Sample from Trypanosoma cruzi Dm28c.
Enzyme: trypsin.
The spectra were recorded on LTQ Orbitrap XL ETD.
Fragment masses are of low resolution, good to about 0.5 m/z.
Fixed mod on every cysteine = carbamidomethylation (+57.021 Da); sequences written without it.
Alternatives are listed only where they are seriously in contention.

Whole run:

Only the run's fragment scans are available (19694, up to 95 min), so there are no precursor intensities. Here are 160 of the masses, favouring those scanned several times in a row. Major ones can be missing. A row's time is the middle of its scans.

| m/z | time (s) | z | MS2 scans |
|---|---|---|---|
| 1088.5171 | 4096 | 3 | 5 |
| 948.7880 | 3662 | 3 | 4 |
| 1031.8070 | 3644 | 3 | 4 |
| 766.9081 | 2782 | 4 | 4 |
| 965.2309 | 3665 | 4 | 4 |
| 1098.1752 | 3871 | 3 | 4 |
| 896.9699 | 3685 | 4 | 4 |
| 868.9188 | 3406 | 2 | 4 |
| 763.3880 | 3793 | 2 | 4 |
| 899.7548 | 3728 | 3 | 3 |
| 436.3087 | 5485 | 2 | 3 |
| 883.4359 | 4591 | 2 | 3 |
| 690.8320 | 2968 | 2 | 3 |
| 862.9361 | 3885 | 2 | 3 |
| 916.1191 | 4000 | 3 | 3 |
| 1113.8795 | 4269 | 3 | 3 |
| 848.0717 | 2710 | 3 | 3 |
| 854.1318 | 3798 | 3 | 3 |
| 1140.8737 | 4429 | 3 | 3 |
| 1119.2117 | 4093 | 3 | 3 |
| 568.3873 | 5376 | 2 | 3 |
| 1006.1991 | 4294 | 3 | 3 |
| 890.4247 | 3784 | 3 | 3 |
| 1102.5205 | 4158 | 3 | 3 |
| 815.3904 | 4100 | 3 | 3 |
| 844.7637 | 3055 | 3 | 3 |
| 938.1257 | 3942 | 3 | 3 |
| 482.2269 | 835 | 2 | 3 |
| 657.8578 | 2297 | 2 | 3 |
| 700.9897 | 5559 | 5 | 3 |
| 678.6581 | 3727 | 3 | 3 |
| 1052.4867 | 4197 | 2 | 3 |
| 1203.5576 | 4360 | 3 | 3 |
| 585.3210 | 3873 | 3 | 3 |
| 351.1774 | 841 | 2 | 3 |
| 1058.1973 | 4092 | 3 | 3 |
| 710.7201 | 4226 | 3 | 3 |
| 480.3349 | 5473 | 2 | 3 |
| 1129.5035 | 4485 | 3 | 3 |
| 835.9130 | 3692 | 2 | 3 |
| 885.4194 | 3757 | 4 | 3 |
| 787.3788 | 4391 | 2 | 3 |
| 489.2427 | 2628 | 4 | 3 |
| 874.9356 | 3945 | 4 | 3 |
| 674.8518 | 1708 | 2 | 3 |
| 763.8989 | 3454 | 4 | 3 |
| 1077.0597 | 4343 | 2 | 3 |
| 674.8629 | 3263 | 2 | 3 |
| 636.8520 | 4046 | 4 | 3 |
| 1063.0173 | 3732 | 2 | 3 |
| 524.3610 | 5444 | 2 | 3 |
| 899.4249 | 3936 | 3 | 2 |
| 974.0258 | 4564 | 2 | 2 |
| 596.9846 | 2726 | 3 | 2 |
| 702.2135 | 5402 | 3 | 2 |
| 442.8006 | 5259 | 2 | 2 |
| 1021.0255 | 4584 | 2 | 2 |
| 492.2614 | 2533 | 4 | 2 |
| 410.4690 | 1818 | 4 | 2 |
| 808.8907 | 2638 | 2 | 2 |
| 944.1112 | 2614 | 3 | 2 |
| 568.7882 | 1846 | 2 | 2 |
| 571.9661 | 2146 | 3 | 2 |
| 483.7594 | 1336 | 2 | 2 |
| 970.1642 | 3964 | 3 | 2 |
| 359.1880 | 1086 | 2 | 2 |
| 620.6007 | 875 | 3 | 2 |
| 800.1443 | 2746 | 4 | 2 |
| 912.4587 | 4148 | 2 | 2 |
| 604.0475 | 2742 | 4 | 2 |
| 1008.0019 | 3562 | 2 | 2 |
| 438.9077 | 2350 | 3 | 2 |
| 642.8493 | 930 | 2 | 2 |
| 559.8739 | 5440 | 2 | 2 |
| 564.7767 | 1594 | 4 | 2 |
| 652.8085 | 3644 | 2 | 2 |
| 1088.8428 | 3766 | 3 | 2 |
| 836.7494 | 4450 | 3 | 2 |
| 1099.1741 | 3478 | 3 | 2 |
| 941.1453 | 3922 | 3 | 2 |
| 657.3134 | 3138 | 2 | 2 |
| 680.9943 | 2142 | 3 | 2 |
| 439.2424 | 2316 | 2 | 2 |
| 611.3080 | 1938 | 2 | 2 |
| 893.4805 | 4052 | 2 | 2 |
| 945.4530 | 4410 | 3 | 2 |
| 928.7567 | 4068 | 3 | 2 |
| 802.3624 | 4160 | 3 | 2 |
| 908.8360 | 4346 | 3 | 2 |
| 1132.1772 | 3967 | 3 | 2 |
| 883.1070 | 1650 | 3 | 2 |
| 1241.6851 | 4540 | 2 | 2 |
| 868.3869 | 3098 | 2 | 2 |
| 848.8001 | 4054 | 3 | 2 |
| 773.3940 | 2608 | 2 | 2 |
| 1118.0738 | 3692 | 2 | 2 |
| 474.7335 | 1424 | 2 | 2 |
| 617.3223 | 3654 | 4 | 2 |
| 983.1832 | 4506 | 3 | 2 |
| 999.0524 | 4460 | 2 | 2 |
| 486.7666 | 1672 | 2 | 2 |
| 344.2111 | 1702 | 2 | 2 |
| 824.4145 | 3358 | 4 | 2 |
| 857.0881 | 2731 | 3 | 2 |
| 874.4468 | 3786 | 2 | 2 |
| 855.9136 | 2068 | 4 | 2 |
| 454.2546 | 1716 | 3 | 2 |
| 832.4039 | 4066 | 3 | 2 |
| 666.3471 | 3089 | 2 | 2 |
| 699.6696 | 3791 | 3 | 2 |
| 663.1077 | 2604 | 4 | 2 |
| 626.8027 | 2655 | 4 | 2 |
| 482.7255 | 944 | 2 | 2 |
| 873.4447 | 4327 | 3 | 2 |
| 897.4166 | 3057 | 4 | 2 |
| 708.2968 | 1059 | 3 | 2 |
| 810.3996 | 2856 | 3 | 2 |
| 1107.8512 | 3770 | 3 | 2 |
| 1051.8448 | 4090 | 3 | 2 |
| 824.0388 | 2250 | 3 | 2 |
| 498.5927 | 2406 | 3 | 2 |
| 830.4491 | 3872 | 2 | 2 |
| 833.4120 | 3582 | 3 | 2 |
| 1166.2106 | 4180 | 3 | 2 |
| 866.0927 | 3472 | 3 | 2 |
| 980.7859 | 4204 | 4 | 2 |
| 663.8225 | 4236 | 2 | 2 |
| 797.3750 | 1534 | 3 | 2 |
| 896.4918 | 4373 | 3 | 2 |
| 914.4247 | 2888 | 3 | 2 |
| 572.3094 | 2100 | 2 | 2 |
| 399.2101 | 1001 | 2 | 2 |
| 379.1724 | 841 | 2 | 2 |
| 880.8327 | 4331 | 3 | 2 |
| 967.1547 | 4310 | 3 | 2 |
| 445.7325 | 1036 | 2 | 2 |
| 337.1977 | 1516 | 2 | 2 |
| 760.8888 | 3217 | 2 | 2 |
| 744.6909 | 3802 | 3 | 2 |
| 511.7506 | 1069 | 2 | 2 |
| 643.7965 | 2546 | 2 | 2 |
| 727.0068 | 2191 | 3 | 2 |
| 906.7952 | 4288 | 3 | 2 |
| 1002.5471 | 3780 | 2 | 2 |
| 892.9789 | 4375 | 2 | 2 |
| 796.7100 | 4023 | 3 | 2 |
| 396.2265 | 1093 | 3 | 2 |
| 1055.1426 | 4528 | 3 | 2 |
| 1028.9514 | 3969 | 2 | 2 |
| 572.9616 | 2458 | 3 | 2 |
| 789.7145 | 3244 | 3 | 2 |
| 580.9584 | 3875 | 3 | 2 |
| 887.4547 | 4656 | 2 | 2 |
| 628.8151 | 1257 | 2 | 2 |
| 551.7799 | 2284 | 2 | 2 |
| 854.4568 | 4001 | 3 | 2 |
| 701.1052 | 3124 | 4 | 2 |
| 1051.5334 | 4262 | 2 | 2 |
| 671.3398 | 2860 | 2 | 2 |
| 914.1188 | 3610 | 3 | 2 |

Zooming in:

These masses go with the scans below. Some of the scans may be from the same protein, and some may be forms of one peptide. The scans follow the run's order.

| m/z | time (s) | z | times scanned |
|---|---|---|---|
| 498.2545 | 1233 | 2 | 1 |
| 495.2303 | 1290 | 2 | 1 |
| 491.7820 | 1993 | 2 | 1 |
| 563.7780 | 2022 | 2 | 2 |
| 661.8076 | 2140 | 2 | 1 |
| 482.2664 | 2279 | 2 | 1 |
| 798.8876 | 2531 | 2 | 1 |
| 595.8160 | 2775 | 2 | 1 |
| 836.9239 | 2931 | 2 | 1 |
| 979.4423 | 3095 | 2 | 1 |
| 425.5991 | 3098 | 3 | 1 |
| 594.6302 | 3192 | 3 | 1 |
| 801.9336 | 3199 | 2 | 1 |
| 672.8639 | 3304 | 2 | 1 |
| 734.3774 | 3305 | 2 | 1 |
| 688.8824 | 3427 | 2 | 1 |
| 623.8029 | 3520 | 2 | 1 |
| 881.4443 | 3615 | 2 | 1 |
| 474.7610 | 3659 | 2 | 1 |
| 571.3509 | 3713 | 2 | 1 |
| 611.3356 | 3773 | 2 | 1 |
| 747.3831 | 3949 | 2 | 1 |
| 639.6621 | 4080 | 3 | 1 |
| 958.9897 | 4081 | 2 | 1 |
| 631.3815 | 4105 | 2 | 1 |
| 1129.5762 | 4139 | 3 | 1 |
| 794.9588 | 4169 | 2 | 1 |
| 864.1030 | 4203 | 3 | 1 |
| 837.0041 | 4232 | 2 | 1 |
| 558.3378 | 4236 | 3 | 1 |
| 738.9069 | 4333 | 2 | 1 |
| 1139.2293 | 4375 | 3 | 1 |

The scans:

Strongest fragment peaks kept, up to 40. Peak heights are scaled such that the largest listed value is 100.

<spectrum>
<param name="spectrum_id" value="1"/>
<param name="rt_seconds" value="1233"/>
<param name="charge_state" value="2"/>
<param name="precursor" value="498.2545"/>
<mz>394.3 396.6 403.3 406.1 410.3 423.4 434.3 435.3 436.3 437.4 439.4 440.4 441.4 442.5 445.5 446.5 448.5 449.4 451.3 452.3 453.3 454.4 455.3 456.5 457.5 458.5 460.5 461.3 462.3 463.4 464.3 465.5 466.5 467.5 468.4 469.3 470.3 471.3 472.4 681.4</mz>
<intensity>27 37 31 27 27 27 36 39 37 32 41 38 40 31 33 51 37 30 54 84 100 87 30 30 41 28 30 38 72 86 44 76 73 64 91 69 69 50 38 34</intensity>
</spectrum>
Top hit: NAENLHAAR
Probability: 0.90
Marked peaks:
  681.4 y6
  406.1 y7++

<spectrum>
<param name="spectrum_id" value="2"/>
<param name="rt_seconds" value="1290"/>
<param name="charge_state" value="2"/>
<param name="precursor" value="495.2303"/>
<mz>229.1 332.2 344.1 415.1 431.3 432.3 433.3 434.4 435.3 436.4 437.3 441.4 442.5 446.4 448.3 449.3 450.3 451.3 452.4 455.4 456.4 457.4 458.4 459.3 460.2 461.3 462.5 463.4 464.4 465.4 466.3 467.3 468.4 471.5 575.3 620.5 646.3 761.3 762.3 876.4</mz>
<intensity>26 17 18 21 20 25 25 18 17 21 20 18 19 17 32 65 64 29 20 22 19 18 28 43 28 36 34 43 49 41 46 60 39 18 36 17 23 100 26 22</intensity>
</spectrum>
Top hit: LDDANEAGGK
Probability: 0.99
Marked peaks:
  761.3 y8
  575.3 y6
  461.3 y5
  762.3 y8 isotope
  229.1 b2
  646.3 y7
  876.4 y9
  415.1 b4
  344.1 b3
  332.2 y4

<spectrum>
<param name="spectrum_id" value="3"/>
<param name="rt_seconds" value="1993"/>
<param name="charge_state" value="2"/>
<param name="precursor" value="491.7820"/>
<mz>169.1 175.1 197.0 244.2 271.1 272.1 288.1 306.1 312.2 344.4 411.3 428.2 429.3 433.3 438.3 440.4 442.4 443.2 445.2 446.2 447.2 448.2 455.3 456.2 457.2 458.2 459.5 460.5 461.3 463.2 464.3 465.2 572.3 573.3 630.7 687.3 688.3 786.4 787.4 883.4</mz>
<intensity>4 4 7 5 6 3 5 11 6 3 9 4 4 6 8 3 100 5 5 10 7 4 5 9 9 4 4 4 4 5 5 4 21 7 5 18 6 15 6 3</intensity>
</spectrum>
Top hit: VPVDPVTQK
Probability: 0.99
Marked peaks:
  442.4 y8++
  572.3 y5
  687.3 y6
  786.4 y7
  411.3 b4
  457.2 y4-H2O
  197.0 b2
  573.3 y5 isotope
  688.3 y6 isotope
  787.4 y7 isotope
  169.1 a2
  344.4 y6++
  883.4 y8

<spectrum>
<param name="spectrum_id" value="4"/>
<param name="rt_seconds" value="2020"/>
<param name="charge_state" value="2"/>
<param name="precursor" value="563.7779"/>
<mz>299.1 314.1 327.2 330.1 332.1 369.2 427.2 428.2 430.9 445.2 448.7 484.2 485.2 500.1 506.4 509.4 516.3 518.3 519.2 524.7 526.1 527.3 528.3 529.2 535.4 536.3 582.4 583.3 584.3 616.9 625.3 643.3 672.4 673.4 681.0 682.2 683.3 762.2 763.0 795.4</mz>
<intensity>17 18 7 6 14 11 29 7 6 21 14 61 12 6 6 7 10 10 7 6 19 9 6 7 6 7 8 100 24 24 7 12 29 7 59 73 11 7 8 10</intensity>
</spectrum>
Top hit: no peptide assigned

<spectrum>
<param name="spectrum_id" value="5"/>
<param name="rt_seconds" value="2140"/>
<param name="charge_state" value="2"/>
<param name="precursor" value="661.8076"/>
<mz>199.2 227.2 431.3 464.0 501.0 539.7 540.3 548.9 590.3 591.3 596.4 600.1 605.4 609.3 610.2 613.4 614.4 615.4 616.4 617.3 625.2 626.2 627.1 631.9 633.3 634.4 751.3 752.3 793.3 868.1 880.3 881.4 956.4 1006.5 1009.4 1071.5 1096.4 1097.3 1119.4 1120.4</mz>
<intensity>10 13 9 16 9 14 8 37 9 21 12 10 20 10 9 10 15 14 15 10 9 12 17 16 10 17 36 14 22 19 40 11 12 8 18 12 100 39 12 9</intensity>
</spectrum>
Top hit: ILSEECCNIGK
Probability: 0.99
Marked peaks:
  1096.4 y9
  880.3 y7
  1097.3 y9 isotope
  548.9 y9++
  751.3 y6
  591.3 y5
  605.4 y10++
  1009.4 y8
  752.3 y6 isotope
  227.2 b2
  1119.4 b9
  596.4 y10-H2O++
  881.4 y7 isotope
  199.2 a2
  431.3 y4
  1120.4 b9 isotope
  1006.5 b8

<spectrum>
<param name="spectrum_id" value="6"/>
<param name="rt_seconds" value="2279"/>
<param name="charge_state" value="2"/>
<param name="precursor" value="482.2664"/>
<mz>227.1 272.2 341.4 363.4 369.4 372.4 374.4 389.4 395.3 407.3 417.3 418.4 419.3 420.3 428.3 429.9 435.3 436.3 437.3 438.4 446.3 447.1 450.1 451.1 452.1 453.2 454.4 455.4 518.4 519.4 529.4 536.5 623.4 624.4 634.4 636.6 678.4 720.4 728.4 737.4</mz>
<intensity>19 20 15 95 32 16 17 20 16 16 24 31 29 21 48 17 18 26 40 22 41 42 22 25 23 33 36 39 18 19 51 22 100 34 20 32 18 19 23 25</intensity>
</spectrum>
Top hit: YGTLTGVPR
Probability: 0.70
Marked peaks:
  529.4 y5
  428.3 y4
  417.3 b4-H2O
  536.5 b5
  272.2 y2
  518.4 b5-H2O
  435.3 b4
  372.4 y7++

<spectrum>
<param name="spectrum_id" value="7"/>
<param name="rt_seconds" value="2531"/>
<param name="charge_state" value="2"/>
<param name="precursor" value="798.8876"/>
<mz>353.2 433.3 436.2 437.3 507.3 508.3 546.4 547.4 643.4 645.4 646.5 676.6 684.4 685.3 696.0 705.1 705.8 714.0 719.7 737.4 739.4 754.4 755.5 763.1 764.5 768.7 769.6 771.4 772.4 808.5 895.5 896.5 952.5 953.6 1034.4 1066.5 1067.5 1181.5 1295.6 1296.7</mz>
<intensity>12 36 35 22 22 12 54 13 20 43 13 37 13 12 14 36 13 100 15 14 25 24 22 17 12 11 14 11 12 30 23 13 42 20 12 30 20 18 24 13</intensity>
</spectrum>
Top hit: AVMNDNGSYVLTGQK
Probability: 0.99
Marked peaks:
  714.0 y13++
  546.4 y5
  645.4 y6
  952.5 y9
  433.3 y4
  1066.5 y10
  808.5 y7
  1295.6 y12
  895.5 y8
  1067.5 y10 isotope
  953.6 y9 isotope
  1181.5 y11
  547.4 y5 isotope
  896.5 y8 isotope
  646.5 y6 isotope
  684.4 b7-H2O
  1296.7 y12 isotope
  1034.4 b10-NH3
  771.4 b8-H2O

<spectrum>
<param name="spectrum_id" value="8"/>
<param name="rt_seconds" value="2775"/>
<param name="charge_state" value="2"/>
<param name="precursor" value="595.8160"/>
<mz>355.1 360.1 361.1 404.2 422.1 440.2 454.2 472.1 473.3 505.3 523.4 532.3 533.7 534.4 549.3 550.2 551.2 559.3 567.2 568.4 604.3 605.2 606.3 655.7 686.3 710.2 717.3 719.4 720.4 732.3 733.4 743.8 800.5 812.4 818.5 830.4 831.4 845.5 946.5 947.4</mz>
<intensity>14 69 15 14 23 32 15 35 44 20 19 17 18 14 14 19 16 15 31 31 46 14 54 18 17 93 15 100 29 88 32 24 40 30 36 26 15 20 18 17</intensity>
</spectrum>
Top hit: GDAEVLTTLSGK
Probability: 0.99
Marked peaks:
  719.4 y7
  360.1 y7++
  606.3 y6
  818.5 y8
  472.1 b5
  567.2 b6-H2O or y11++
  720.4 y7 isotope
  505.3 y5
  686.3 b7
  454.2 b5-H2O
  404.2 y4
  355.1 b4-H2O

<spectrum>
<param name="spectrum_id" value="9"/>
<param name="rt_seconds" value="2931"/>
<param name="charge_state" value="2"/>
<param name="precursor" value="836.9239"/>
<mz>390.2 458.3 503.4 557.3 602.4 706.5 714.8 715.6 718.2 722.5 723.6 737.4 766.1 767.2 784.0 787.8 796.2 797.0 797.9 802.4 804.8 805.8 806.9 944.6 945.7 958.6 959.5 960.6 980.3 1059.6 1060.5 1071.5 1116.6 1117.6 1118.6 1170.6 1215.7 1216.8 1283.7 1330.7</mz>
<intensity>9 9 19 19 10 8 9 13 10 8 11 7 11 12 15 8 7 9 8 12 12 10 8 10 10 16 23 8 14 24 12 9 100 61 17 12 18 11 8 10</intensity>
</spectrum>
Top hit: AAEADVGDDNLVLTAAK
Probability: 0.99
Marked peaks:
  1116.6 y11
  1117.6 y11 isotope
  1059.6 y10
  557.3 b6
  503.4 y5
  1215.7 y12
  958.6 b10
  715.6 y7
  1060.5 y10 isotope
  1170.6 b12
  766.1 y15++
  1216.8 y12 isotope
  1330.7 y13
  602.4 y6
  944.6 y9
  1071.5 b11
  458.3 b5
  390.2 y4
  1283.7 b13

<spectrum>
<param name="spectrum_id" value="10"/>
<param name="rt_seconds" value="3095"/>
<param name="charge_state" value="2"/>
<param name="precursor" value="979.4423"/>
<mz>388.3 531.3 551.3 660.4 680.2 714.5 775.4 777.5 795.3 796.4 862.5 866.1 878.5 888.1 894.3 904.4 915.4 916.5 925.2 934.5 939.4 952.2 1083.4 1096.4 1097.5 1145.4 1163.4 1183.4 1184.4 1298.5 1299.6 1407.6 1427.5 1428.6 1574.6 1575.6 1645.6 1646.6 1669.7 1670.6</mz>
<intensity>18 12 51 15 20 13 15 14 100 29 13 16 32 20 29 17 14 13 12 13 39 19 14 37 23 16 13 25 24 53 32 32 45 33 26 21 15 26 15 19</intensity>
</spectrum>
Top hit: AIQAFEDSDSVDEYVNR
Probability: 0.99
Marked peaks:
  795.3 y6
  1298.5 y11
  551.3 y4
  1427.5 y12
  1096.4 y9
  1428.6 y12 isotope
  878.5 y15-H2O++
  1299.6 y11 isotope
  1407.6 b13
  796.4 y6 isotope
  894.3 y7
  1574.6 y13
  1183.4 y10
  1097.5 y9 isotope
  1575.6 y13 isotope
  680.2 y5
  1670.6 b15 isotope
  388.3 y3
  1145.4 b11-H2O
  775.4 b7
  660.4 b6
  1669.7 b15
  1645.6 y14
  1163.4 b11
  714.5 y12++
  531.3 b5

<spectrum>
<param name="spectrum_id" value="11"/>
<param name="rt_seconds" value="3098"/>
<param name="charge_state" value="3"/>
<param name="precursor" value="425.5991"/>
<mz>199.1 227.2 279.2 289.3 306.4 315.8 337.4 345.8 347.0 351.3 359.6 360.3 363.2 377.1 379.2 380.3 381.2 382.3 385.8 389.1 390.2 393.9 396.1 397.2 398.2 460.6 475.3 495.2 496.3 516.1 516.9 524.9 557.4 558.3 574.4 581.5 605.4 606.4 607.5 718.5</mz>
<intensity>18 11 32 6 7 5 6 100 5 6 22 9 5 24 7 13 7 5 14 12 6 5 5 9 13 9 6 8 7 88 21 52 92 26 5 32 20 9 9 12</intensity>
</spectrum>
Top hit: LLQHLLPALEK
Probability: 0.99
Marked peaks:
  557.4 y5
  524.9 y9++
  581.5 y10++
  279.2 y5++
  558.3 y5 isotope
  359.6 b6++
  605.4 b5
  199.1 a2
  718.5 b6
  389.1 y3
  227.2 b2
  606.4 b5 isotope
  475.3 b4-NH3

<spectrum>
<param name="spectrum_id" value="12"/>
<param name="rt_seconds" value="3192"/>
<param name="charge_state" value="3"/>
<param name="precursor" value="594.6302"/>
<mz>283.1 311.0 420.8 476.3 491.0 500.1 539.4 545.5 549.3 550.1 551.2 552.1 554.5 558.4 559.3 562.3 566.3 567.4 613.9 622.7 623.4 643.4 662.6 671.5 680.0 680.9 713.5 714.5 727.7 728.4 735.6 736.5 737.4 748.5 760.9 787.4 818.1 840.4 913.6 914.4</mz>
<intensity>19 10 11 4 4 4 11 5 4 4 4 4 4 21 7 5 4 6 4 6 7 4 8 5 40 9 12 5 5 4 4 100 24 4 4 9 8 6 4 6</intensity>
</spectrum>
Top hit: FYLNEFQPNHFVAR
Probability: 0.90
Marked peaks:
  736.5 y12++
  680.0 y11++
  558.4 y9++
  283.1 a2
  420.8 y7++
  311.0 b2
  818.1 y13++
  840.4 y7

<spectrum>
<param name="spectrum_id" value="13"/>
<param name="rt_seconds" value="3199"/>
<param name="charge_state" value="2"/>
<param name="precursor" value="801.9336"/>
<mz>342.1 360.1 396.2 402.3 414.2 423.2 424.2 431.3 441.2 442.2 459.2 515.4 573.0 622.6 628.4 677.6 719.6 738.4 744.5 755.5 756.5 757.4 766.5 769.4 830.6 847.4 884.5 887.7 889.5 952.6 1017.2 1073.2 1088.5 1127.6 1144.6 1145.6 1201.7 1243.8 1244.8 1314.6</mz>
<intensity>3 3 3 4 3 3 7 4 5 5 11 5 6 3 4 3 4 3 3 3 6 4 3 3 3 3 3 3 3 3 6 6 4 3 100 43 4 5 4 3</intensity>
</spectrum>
Top hit: SGSQVPYQQLLLNR
Probability: 0.99
Marked peaks:
  1144.6 y9
  1145.6 y9 isotope
  459.2 b5
  573.0 y9++
  756.5 y6
  515.4 y4
  442.2 b5-NH3
  1243.8 y10
  441.2 b5-H2O
  402.3 y3
  1201.7 b11
  628.4 y5
  431.3 a5
  1244.8 y10 isotope
  1088.5 b10
  342.1 b4-H2O
  884.5 y7
  360.1 b4
  1314.6 b12
  847.4 b8
  1127.6 y9-NH3
  738.4 y6-H2O

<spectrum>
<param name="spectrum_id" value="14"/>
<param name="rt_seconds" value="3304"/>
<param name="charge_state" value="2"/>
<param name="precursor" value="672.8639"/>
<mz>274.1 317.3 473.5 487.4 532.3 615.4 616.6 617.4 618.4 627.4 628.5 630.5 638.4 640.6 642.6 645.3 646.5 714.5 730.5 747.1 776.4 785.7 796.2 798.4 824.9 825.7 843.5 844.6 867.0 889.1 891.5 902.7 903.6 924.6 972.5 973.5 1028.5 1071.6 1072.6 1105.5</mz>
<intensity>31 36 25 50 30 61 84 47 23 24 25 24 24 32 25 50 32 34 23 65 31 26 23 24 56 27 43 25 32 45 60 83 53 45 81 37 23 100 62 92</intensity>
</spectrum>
Top hit: LCVEEVQGILGK
Probability: 0.99
Marked peaks:
  1071.6 y10
  616.6 y11++
  972.5 y9
  1072.6 y10 isotope
  615.4 y6
  487.4 y5
  843.5 y8
  973.5 y9 isotope
  317.3 y3
  714.5 y7
  274.1 b2
  844.6 y8 isotope
  730.5 b6
  1028.5 b9

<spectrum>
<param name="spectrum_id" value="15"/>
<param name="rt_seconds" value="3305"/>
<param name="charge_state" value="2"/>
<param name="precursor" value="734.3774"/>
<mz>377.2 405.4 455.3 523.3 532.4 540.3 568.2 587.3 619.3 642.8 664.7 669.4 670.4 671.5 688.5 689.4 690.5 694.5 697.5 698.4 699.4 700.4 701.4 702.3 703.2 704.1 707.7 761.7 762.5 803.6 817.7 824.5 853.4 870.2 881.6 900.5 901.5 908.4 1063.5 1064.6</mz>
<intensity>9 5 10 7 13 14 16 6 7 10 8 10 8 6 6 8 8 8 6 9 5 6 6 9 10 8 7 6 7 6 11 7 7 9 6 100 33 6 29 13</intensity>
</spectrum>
Top hit: ALGYYPSELEIGR
Probability: 0.90
Marked peaks:
  900.5 y8
  901.5 y8 isotope
  1063.5 y9
  568.2 b5
  540.3 a5
  532.4 y9++
  1064.6 y9 isotope
  377.2 a4
  698.4 y6-H2O
  853.4 a8
  803.6 y7
  587.3 y5
  405.4 b4

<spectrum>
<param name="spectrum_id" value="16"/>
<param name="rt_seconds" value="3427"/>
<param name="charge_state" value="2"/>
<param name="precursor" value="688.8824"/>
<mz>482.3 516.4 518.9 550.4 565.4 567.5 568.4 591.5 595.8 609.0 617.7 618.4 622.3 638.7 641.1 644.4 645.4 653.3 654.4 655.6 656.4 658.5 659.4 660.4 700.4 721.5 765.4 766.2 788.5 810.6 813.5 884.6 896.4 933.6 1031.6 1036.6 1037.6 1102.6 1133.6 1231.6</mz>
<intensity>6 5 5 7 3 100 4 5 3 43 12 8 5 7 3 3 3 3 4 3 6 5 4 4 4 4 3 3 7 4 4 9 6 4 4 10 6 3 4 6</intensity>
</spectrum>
Top hit: AATPPFAVSAGFIK
Probability: 0.85
Marked peaks:
  567.5 y11++
  609.0 y12-H2O++
  617.7 y12++
  1036.6 y10
  1037.6 y10 isotope
  656.4 b7
  622.3 y6
  518.9 y10++
  1133.6 y11
  721.5 y7
  653.3 y13++

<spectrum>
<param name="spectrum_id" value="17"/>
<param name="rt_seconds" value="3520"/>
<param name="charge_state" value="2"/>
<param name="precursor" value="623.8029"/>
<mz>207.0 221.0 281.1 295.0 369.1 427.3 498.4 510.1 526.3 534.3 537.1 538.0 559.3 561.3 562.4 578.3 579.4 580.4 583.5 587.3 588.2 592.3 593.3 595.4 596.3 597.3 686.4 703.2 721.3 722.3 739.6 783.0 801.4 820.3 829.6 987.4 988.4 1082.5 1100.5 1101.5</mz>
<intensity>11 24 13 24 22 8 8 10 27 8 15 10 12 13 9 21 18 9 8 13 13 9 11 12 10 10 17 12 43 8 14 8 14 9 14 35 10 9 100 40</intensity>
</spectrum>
Top hit: IALEVCDDALQ
Probability: 0.99
Marked peaks:
  1100.5 b10
  721.3 y6
  1101.5 b10 isotope
  987.4 b9
  526.3 b5
  686.4 b6
  801.4 b7
  561.3 y5
  988.4 b9 isotope
  820.3 y7
  1082.5 b10-H2O
  427.3 b4
  722.3 y6 isotope

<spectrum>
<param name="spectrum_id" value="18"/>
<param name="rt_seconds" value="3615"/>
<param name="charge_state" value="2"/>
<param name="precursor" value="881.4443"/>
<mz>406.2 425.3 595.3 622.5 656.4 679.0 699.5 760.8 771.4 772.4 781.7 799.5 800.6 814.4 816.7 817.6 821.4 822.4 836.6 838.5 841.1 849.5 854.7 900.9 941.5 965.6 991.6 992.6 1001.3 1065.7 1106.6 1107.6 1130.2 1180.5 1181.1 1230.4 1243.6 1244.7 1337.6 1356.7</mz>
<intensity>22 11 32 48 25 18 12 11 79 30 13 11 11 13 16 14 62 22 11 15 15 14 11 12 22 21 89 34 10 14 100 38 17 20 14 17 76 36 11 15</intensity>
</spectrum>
Top hit: [+42.0106]-SLYLHDLGPEAVSYR
Probability: 0.99
Marked peaks:
  1106.6 y10
  991.6 y9
  771.4 b6
  1243.6 y11
  821.4 y7
  622.5 y11++
  1107.6 y10 isotope
  1244.7 y11 isotope
  992.6 y9 isotope
  595.3 y5
  772.4 b6 isotope
  656.4 b5
  941.5 b8
  822.4 y7 isotope
  406.2 b3
  679.0 y12++
  1356.7 y12
  425.3 y3
  1337.6 b12

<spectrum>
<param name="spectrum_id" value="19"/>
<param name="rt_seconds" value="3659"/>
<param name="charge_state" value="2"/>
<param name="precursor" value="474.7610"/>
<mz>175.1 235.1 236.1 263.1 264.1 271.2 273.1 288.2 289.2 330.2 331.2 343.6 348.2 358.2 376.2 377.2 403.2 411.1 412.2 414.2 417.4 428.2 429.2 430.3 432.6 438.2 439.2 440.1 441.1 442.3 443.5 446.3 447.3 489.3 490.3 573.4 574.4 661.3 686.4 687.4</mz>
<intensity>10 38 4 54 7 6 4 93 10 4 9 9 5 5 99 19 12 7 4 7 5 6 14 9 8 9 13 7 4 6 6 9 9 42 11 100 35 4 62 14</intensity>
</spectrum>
Top hit: DFLIGDLR
Probability: 0.99
Marked peaks:
  573.4 y5
  376.2 b3
  288.2 y2
  686.4 y6
  263.1 b2
  489.3 b4
  235.1 a2
  574.4 y5 isotope
  377.2 b3 isotope
  687.4 y6 isotope
  403.2 y3
  490.3 b4 isotope
  175.1 y1
  271.2 y2-NH3
  442.3 y4-H2O
  358.2 b3-H2O
  348.2 a3
  417.4 y7++
  661.3 b6

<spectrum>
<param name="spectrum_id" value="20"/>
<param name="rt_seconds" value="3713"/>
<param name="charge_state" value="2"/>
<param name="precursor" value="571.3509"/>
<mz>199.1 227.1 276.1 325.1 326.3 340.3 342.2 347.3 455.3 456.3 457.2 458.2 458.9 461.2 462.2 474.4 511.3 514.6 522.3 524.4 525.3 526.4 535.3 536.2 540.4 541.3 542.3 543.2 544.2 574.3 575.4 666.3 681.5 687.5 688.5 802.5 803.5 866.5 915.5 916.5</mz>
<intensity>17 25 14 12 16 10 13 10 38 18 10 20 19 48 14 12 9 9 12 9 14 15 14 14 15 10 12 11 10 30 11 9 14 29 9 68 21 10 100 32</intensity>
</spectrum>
Top hit: ILIDILNATR
Probability: 0.99
Marked peaks:
  915.5 y8
  802.5 y7
  461.2 y4
  455.3 b4
  916.5 y8 isotope
  574.3 y5
  687.5 y6
  227.1 b2
  803.5 y7 isotope
  458.2 y8++
  199.1 a2
  540.4 a5
  681.5 b6
  276.1 y2
  462.2 y4 isotope
  575.4 y5 isotope
  340.3 b3
  347.3 y3
  866.5 b8
  688.5 y6 isotope

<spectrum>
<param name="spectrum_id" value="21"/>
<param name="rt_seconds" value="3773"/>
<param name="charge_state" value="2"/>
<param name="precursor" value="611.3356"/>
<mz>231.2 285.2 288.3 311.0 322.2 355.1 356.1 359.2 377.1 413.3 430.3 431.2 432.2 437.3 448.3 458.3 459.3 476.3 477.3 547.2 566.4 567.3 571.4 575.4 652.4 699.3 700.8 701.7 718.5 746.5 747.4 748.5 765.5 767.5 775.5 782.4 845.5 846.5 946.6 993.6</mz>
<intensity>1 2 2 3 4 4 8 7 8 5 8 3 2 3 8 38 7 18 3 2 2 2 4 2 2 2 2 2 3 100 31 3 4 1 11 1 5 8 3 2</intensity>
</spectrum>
Top hit: AGFTVPIVDFR
Probability: 0.99
Marked peaks:
  746.5 y6
  458.3 b5-H2O
  747.4 y6 isotope
  476.3 b5
  377.1 b4
  448.3 a5
  359.2 b4-H2O
  845.5 y7
  322.2 y2
  477.3 b5 isotope
  437.3 y3
  946.6 y8
  767.5 b8-H2O

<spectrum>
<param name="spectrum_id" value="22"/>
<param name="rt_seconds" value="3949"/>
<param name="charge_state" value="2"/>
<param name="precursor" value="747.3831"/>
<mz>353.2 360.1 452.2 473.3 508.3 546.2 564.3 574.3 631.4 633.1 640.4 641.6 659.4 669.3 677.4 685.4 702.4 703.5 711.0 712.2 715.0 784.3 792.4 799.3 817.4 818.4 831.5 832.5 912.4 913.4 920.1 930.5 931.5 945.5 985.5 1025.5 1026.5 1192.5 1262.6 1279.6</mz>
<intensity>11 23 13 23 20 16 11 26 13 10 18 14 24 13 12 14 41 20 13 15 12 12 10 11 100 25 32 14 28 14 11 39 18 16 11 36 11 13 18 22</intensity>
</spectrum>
Top hit: TLSDFIDQTLQGR
Probability: 0.99
Marked peaks:
  817.4 y7
  702.4 y6
  930.5 y8
  912.4 y8-H2O
  574.3 y5
  818.4 y7 isotope
  659.4 b6-H2O
  473.3 y4
  360.1 y3
  1279.6 y11
  703.5 y6 isotope
  931.5 y8 isotope
  1262.6 b11
  640.4 y11++
  546.2 b5-H2O
  913.4 y8-H2O isotope
  1192.5 y10
  631.4 y11-H2O++
  677.4 b6
  564.3 b5
  792.4 b7

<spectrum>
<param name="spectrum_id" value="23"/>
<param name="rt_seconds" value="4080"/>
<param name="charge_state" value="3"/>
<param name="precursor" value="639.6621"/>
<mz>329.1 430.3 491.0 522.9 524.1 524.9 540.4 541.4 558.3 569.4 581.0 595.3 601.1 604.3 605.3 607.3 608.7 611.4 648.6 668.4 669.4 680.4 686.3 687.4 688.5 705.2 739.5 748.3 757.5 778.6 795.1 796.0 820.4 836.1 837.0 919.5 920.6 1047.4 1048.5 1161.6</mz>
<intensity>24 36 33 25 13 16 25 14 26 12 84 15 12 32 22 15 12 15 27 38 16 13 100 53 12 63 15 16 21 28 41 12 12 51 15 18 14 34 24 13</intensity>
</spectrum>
Top hit: IDDFLTDVGALAGAQTPGR
Probability: 0.99
Marked peaks:
  686.3 y7
  581.0 b11++
  705.2 b6
  687.4 y7 isotope
  795.1 b16++
  430.3 y4
  1047.4 b10
  491.0 b4 or y11-H2O++
  604.3 b5
  778.6 y16-H2O++
  558.3 y5
  540.4 y12-H2O++ or y5-H2O
  329.1 y3
  1048.5 b10 isotope
  757.5 y8
  919.5 b8
  607.3 y13++ or b12-H2O++
  611.4 y6-H2O
  680.4 b14++
  820.4 b7

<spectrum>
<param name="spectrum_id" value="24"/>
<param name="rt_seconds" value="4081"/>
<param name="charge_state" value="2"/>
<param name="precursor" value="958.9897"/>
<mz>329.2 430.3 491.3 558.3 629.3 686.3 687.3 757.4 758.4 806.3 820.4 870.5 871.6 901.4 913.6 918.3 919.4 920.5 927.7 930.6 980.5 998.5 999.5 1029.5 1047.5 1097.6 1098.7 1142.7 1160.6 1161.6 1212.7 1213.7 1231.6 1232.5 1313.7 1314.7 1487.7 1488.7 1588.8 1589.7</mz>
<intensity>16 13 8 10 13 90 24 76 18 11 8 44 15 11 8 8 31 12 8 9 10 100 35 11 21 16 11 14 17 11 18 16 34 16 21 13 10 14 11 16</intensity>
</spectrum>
The same neutral mass as scan 23, at another charge and at about the same time. Recurring here: scan 23's b7, b8, b10, y3, y4, y5, y7 and y8.
Top hit: IDDFLTDVGALAGAQTPGR
Probability: 0.99
Marked peaks:
  998.5 y11
  686.3 y7
  757.4 y8
  870.5 y9
  999.5 y11 isotope
  1231.6 b12
  919.4 b8
  1313.7 y14
  1047.5 b10
  1212.7 y13
  758.4 y8 isotope
  1160.6 b11
  1232.5 b12 isotope
  329.2 y3
  1213.7 y13 isotope
  1097.6 y12
  871.6 y9 isotope
  629.3 y6
  430.3 y4
  1314.7 y14 isotope
  920.5 b8 isotope
  1161.6 b11 isotope
  1588.8 b16
  901.4 b8-H2O
  1029.5 b10-H2O
  1098.7 y12 isotope
  980.5 y11-H2O
  1487.7 b15
  558.3 y5
  491.3 b4
  820.4 b7

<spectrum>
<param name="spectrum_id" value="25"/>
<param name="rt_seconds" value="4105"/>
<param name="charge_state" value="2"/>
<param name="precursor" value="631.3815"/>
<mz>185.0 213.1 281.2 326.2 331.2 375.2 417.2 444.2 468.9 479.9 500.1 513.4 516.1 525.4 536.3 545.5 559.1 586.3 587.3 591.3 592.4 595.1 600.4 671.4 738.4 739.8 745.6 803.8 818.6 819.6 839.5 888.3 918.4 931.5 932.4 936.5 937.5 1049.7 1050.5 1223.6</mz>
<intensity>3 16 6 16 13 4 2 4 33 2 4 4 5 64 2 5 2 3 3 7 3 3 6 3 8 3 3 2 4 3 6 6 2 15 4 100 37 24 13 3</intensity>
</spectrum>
Top hit: VLLPTFFIPSK
Probability: 0.99
Marked peaks:
  936.5 y8
  525.4 y9++
  937.5 y8 isotope
  468.9 y8++
  1049.7 y9
  213.1 b2
  326.2 b3
  931.5 b8
  331.2 y3
  1050.5 y9 isotope
  738.4 y6
  591.3 y5
  839.5 y7
  818.6 b7
  932.4 b8 isotope
  444.2 y4
  185.0 a2
  592.4 y5 isotope
  671.4 b6
  918.4 y8-H2O

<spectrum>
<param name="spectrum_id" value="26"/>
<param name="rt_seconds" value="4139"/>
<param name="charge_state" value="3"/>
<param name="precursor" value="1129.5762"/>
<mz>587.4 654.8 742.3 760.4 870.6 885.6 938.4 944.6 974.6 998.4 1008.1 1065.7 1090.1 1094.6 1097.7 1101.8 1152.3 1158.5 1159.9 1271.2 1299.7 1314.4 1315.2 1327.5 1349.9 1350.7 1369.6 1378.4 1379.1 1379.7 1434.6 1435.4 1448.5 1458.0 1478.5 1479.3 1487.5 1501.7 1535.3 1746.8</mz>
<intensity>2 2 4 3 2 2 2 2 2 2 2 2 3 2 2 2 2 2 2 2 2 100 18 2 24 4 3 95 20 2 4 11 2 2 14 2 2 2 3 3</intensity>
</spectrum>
Top hit: ASCLSLGAPTAEVVVADLSTVEGTDKVGDALQGR
Probability: 0.90
Marked peaks:
  1314.4 y26++
  1378.4 y28++
  1349.9 y27++
  1478.5 y30++
  1434.6 y29++
  742.3 b8-H2O
  760.4 b8
  1535.3 y31++
  1458.0 b30++
  1065.7 y21++
  1159.9 y11

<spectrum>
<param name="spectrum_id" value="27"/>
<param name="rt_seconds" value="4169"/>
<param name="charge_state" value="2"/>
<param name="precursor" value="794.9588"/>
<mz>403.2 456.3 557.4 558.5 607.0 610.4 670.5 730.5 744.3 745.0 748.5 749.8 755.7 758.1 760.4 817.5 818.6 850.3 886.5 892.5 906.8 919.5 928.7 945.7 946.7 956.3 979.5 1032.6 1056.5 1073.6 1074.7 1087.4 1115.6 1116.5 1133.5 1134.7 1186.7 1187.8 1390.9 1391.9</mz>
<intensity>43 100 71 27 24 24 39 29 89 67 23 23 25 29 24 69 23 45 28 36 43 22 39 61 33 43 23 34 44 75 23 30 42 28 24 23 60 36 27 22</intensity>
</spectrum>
Top hit: TPGFLQQFITPIVK
Probability: 0.99
Marked peaks:
  456.3 y4
  1073.6 y9
  557.4 y5
  817.5 y7
  945.7 y8
  1186.7 y10
  403.2 b4
  1115.6 b10-H2O
  670.5 y6
  1187.8 y10 isotope
  1032.6 b9
  946.7 y8 isotope
  1390.9 y12
  558.5 y5 isotope
  1133.5 b10
  1074.7 y9 isotope
  818.6 y7 isotope
  1391.9 y12 isotope
  919.5 b8

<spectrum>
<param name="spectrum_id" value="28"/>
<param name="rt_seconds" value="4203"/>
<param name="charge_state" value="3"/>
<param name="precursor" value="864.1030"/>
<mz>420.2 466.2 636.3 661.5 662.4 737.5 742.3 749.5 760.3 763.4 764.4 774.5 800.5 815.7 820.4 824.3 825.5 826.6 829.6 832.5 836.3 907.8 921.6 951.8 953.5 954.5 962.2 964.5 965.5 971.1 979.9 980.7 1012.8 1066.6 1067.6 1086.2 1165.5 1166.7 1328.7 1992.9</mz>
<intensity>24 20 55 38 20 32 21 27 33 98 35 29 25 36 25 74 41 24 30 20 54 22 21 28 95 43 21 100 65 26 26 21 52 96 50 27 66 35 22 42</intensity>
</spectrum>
Compared with scan 26, the neutral mass is about 796.42 Da lighter. Shared peaks include that scan's b8. Moved by the same mass, divided by the ion's charge: that scan's y27++ to 951.8 (y19++ here), y28++ to 979.9 (y20++ here).
Top hit: ASCLSLGAPTAEVVVADLSTVEGTDK
Probability: 0.60
Marked peaks:
  1165.5 b24++
  836.3 y8
  1012.8 b21-H2O++
  760.3 b8
  951.8 y19++
  749.5 y7
  1086.2 b22++
  971.1 y20-H2O++
  979.9 y20++
  420.2 y4
  742.3 b8-H2O
  921.6 b19++

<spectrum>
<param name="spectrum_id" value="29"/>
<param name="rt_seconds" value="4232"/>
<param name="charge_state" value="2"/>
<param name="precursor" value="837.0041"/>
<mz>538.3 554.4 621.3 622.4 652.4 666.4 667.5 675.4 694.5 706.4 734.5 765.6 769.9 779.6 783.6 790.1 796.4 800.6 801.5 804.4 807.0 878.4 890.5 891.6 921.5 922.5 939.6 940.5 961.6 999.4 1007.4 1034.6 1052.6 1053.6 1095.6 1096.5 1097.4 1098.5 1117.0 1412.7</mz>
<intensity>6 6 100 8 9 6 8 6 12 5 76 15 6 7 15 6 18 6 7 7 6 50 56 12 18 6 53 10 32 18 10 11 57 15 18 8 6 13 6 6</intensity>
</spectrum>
Top hit: VIVLSSLAGVLPSVYR
Probability: 0.90
Marked peaks:
  621.3 y5
  734.5 y6
  1052.6 b11
  890.5 y8
  939.6 b10
  961.6 y9
  921.5 b10-H2O
  765.6 b8-H2O
  1053.6 b11 isotope
  783.6 b8
  891.6 y8 isotope
  694.5 b7-H2O
  1034.6 b11-H2O
  940.5 b10 isotope
  622.4 y5 isotope
  922.5 b10-H2O isotope

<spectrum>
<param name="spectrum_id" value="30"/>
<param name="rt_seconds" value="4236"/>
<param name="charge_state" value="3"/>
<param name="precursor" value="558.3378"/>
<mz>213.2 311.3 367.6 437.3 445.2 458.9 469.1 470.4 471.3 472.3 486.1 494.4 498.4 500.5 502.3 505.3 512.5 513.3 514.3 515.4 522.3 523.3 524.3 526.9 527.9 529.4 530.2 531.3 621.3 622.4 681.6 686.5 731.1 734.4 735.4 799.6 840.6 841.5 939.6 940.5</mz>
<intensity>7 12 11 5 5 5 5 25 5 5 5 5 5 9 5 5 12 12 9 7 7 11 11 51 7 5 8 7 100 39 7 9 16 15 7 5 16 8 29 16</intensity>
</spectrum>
Same neutral mass as scan 29, at another charge and at about the same time. Recurring here: scan 29's b10, y5 and y6.
Top hit: VIVLSSLAGVLPSVYR
Probability: 0.99
Marked peaks:
  621.3 y5
  526.9 b11++
  622.4 y5 isotope
  939.6 b10
  470.4 b10++
  731.1 y14++
  940.5 b10 isotope
  840.6 b9
  734.4 y6
  311.3 y5++
  524.3 y4
  841.5 b9 isotope
  213.2 b2
  735.4 y6 isotope
  681.6 y13++
  494.4 b5-H2O
  472.3 y9-H2O++
  437.3 y3

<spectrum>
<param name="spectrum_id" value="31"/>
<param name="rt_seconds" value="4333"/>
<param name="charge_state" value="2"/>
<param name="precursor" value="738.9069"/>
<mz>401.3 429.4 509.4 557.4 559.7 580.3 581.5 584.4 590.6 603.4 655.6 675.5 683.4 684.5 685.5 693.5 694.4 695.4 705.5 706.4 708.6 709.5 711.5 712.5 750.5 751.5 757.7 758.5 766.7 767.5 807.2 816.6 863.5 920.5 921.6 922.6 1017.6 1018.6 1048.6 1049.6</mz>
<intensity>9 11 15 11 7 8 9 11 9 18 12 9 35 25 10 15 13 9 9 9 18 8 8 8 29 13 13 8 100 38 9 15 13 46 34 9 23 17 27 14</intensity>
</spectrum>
Top hit: VTDIQGLFDIISR
Probability: 0.99
Marked peaks:
  920.5 y8
  921.6 y8 isotope
  750.5 y6
  1048.6 y9
  603.4 y5
  1049.6 y9 isotope
  863.5 y7
  751.5 y6 isotope
  557.4 b5
  429.4 b4
  581.5 y10++
  401.3 a4

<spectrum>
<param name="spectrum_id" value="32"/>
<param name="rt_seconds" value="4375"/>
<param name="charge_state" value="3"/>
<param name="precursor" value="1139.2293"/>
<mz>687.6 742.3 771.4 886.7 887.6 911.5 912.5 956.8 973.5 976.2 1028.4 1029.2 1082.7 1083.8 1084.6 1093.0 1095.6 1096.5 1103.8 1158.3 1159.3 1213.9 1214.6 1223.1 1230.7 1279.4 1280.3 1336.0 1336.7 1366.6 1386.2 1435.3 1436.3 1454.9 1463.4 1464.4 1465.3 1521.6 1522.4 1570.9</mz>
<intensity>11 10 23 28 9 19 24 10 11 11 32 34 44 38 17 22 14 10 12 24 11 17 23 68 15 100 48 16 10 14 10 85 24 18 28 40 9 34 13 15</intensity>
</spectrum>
Top hit: YLVDGPTLLEMEPADFEEHFPVDNAIQVVK
Probability: 0.90
Marked peaks:
  1279.4 y22++
  1223.1 y21++
  1082.7 y10
  1083.8 y10 isotope
  1028.4 y18++
  886.7 y15++ or y8
  1463.4 y26++ or b26-H2O++
  1158.3 y20++
  1214.6 b11-H2O
  771.4 y7
  1093.0 y19++
  1336.0 y23++
  1366.6 y12
  1386.2 y24++

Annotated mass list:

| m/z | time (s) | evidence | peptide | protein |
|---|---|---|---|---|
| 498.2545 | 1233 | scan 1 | NAENLHAAR | Short-chain dehydrogenase (V5BS47) |
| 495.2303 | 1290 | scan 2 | LDDANEAGGK | DNA topoisomerase 2 (V5B5B2) |
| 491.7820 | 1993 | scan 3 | VPVDPVTQK | sphinganine-1-phosphate aldolase (V5AWV1) |
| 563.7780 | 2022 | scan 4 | unlabelled | - |
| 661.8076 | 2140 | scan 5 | ILSEECCNIGK | Acyl-CoA dehydrogenase (V5BCS4) |
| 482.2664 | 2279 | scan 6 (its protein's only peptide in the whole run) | YGTLTGVPR (uncertain) | ADP,ATP carrier protein 1 (V5BKU8), if the peptide is right (rests on one peptide) |
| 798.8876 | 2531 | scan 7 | AVMNDNGSYVLTGQK | Acyl-CoA dehydrogenase (V5BCS4) |
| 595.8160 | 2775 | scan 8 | GDAEVLTTLSGK | Short-chain dehydrogenase (V5BS47) |
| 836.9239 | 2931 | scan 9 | AAEADVGDDNLVLTAAK | Sister chromatid cohesion protein (V5C1B1) |
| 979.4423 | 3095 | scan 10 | AIQAFEDSDSVDEYVNR | Kinesin-like protein (V5DSJ9) |
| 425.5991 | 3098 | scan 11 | LLQHLLPALEK | Short-chain dehydrogenase (V5BS47) |
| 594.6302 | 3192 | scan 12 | FYLNEFQPNHFVAR | AMP-dependent synthetase/ligase domain-containing protein (V5BC74) |
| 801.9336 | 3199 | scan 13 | SGSQVPYQQLLLNR | Acyl-CoA dehydrogenase (V5BCS4) |
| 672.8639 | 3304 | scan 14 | LCVEEVQGILGK | AMP-dependent synthetase/ligase domain-containing protein (V5BC74) |
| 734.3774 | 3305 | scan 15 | ALGYYPSELEIGR | Cilia- and flagella-associated protein 251 (V5B2C6) |
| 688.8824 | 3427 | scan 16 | AATPPFAVSAGFIK | Sister chromatid cohesion protein (V5C1B1) |
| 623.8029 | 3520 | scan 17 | IALEVCDDALQ | Acyl-CoA dehydrogenase (V5BCS4) |
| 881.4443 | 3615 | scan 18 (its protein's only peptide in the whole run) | [+42.0106]-SLYLHDLGPEAVSYR | CRAL-TRIO domain-containing protein (V5BN26) (rests on one peptide) |
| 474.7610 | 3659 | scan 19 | DFLIGDLR | DNA topoisomerase 2 (V5B5B2) |
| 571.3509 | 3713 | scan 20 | ILIDILNATR | Sister chromatid cohesion protein (V5C1B1) |
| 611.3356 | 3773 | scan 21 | AGFTVPIVDFR | sphinganine-1-phosphate aldolase (V5AWV1) |
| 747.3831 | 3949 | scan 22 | TLSDFIDQTLQGR | sphinganine-1-phosphate aldolase (V5AWV1) |
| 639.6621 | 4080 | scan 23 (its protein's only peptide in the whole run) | IDDFLTDVGALAGAQTPGR | Uncharacterized protein (A0A2V2WGE3) (rests on one peptide) |
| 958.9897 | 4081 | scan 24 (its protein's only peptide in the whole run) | IDDFLTDVGALAGAQTPGR | Uncharacterized protein (A0A2V2WGE3) (rests on one peptide) |
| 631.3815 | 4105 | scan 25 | VLLPTFFIPSK | Sister chromatid cohesion protein (V5C1B1) |
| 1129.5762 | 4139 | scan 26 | ASCLSLGAPTAEVVVADLSTVEGTDKVGDALQGR | Short-chain dehydrogenase (V5BS47) |
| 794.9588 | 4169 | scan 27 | TPGFLQQFITPIVK | DNA topoisomerase 2 (V5B5B2) |
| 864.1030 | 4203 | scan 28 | ASCLSLGAPTAEVVVADLSTVEGTDK (uncertain) | Short-chain dehydrogenase (V5BS47), if the peptide is right |
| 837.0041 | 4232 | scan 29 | VIVLSSLAGVLPSVYR | Short-chain dehydrogenase (V5BS47) |
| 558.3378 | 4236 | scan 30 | VIVLSSLAGVLPSVYR | Short-chain dehydrogenase (V5BS47) |
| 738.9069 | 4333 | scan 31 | VTDIQGLFDIISR | Kinesin-like protein (V5DSJ9) |
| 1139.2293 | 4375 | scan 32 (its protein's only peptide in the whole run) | YLVDGPTLLEMEPADFEEHFPVDNAIQVVK | SAM domain-containing protein (V5AS90) (rests on one peptide) |

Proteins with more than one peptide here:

- Scans 1, 8, 11, 26, 29 and 30: 5 peptides of Short-chain dehydrogenase (TCDM_02281, V5BS47). These scans cover residues 71-113, 156-166, 176-191 and 263-274 of its 301 residues. Scan 28 may belong here too.
- Scans 2, 19 and 27: 3 peptides of DNA topoisomerase 2 (TCDM_09503, V5B5B2). These scans cover residues 414-423, 537-550 and 1000-1007 of its 1461 residues.
- Scans 3, 21 and 22: 3 peptides of sphinganine-1-phosphate aldolase (TCDM_06359, V5AWV1). These scans cover residues 85-97, 317-325 and 388-398 of its 621 residues.
- Scans 5, 7, 13 and 17: 4 peptides of Acyl-CoA dehydrogenase (TCDM_08205, V5BCS4). These scans cover residues 158-172, 432-445, 494-504 and 513-523 of its 523 residues.
- Scans 9, 16, 20 and 25: 4 peptides of Sister chromatid cohesion protein (TCDM_00682, V5C1B1). These scans cover residues 66-79, 220-229, 1248-1258 and 1306-1322 of its 1406 residues.
- Scans 10 and 31: 2 peptides of Kinesin-like protein (TCDM_00837, V5DSJ9). These scans cover residues 169-181 and 489-505 of its 536 residues.
- Scans 12 and 14: 2 peptides of AMP-dependent synthetase/ligase domain-containing protein (TCDM_08472, V5BC74). These scans cover residues 149-162 and 349-360 of its 516 residues.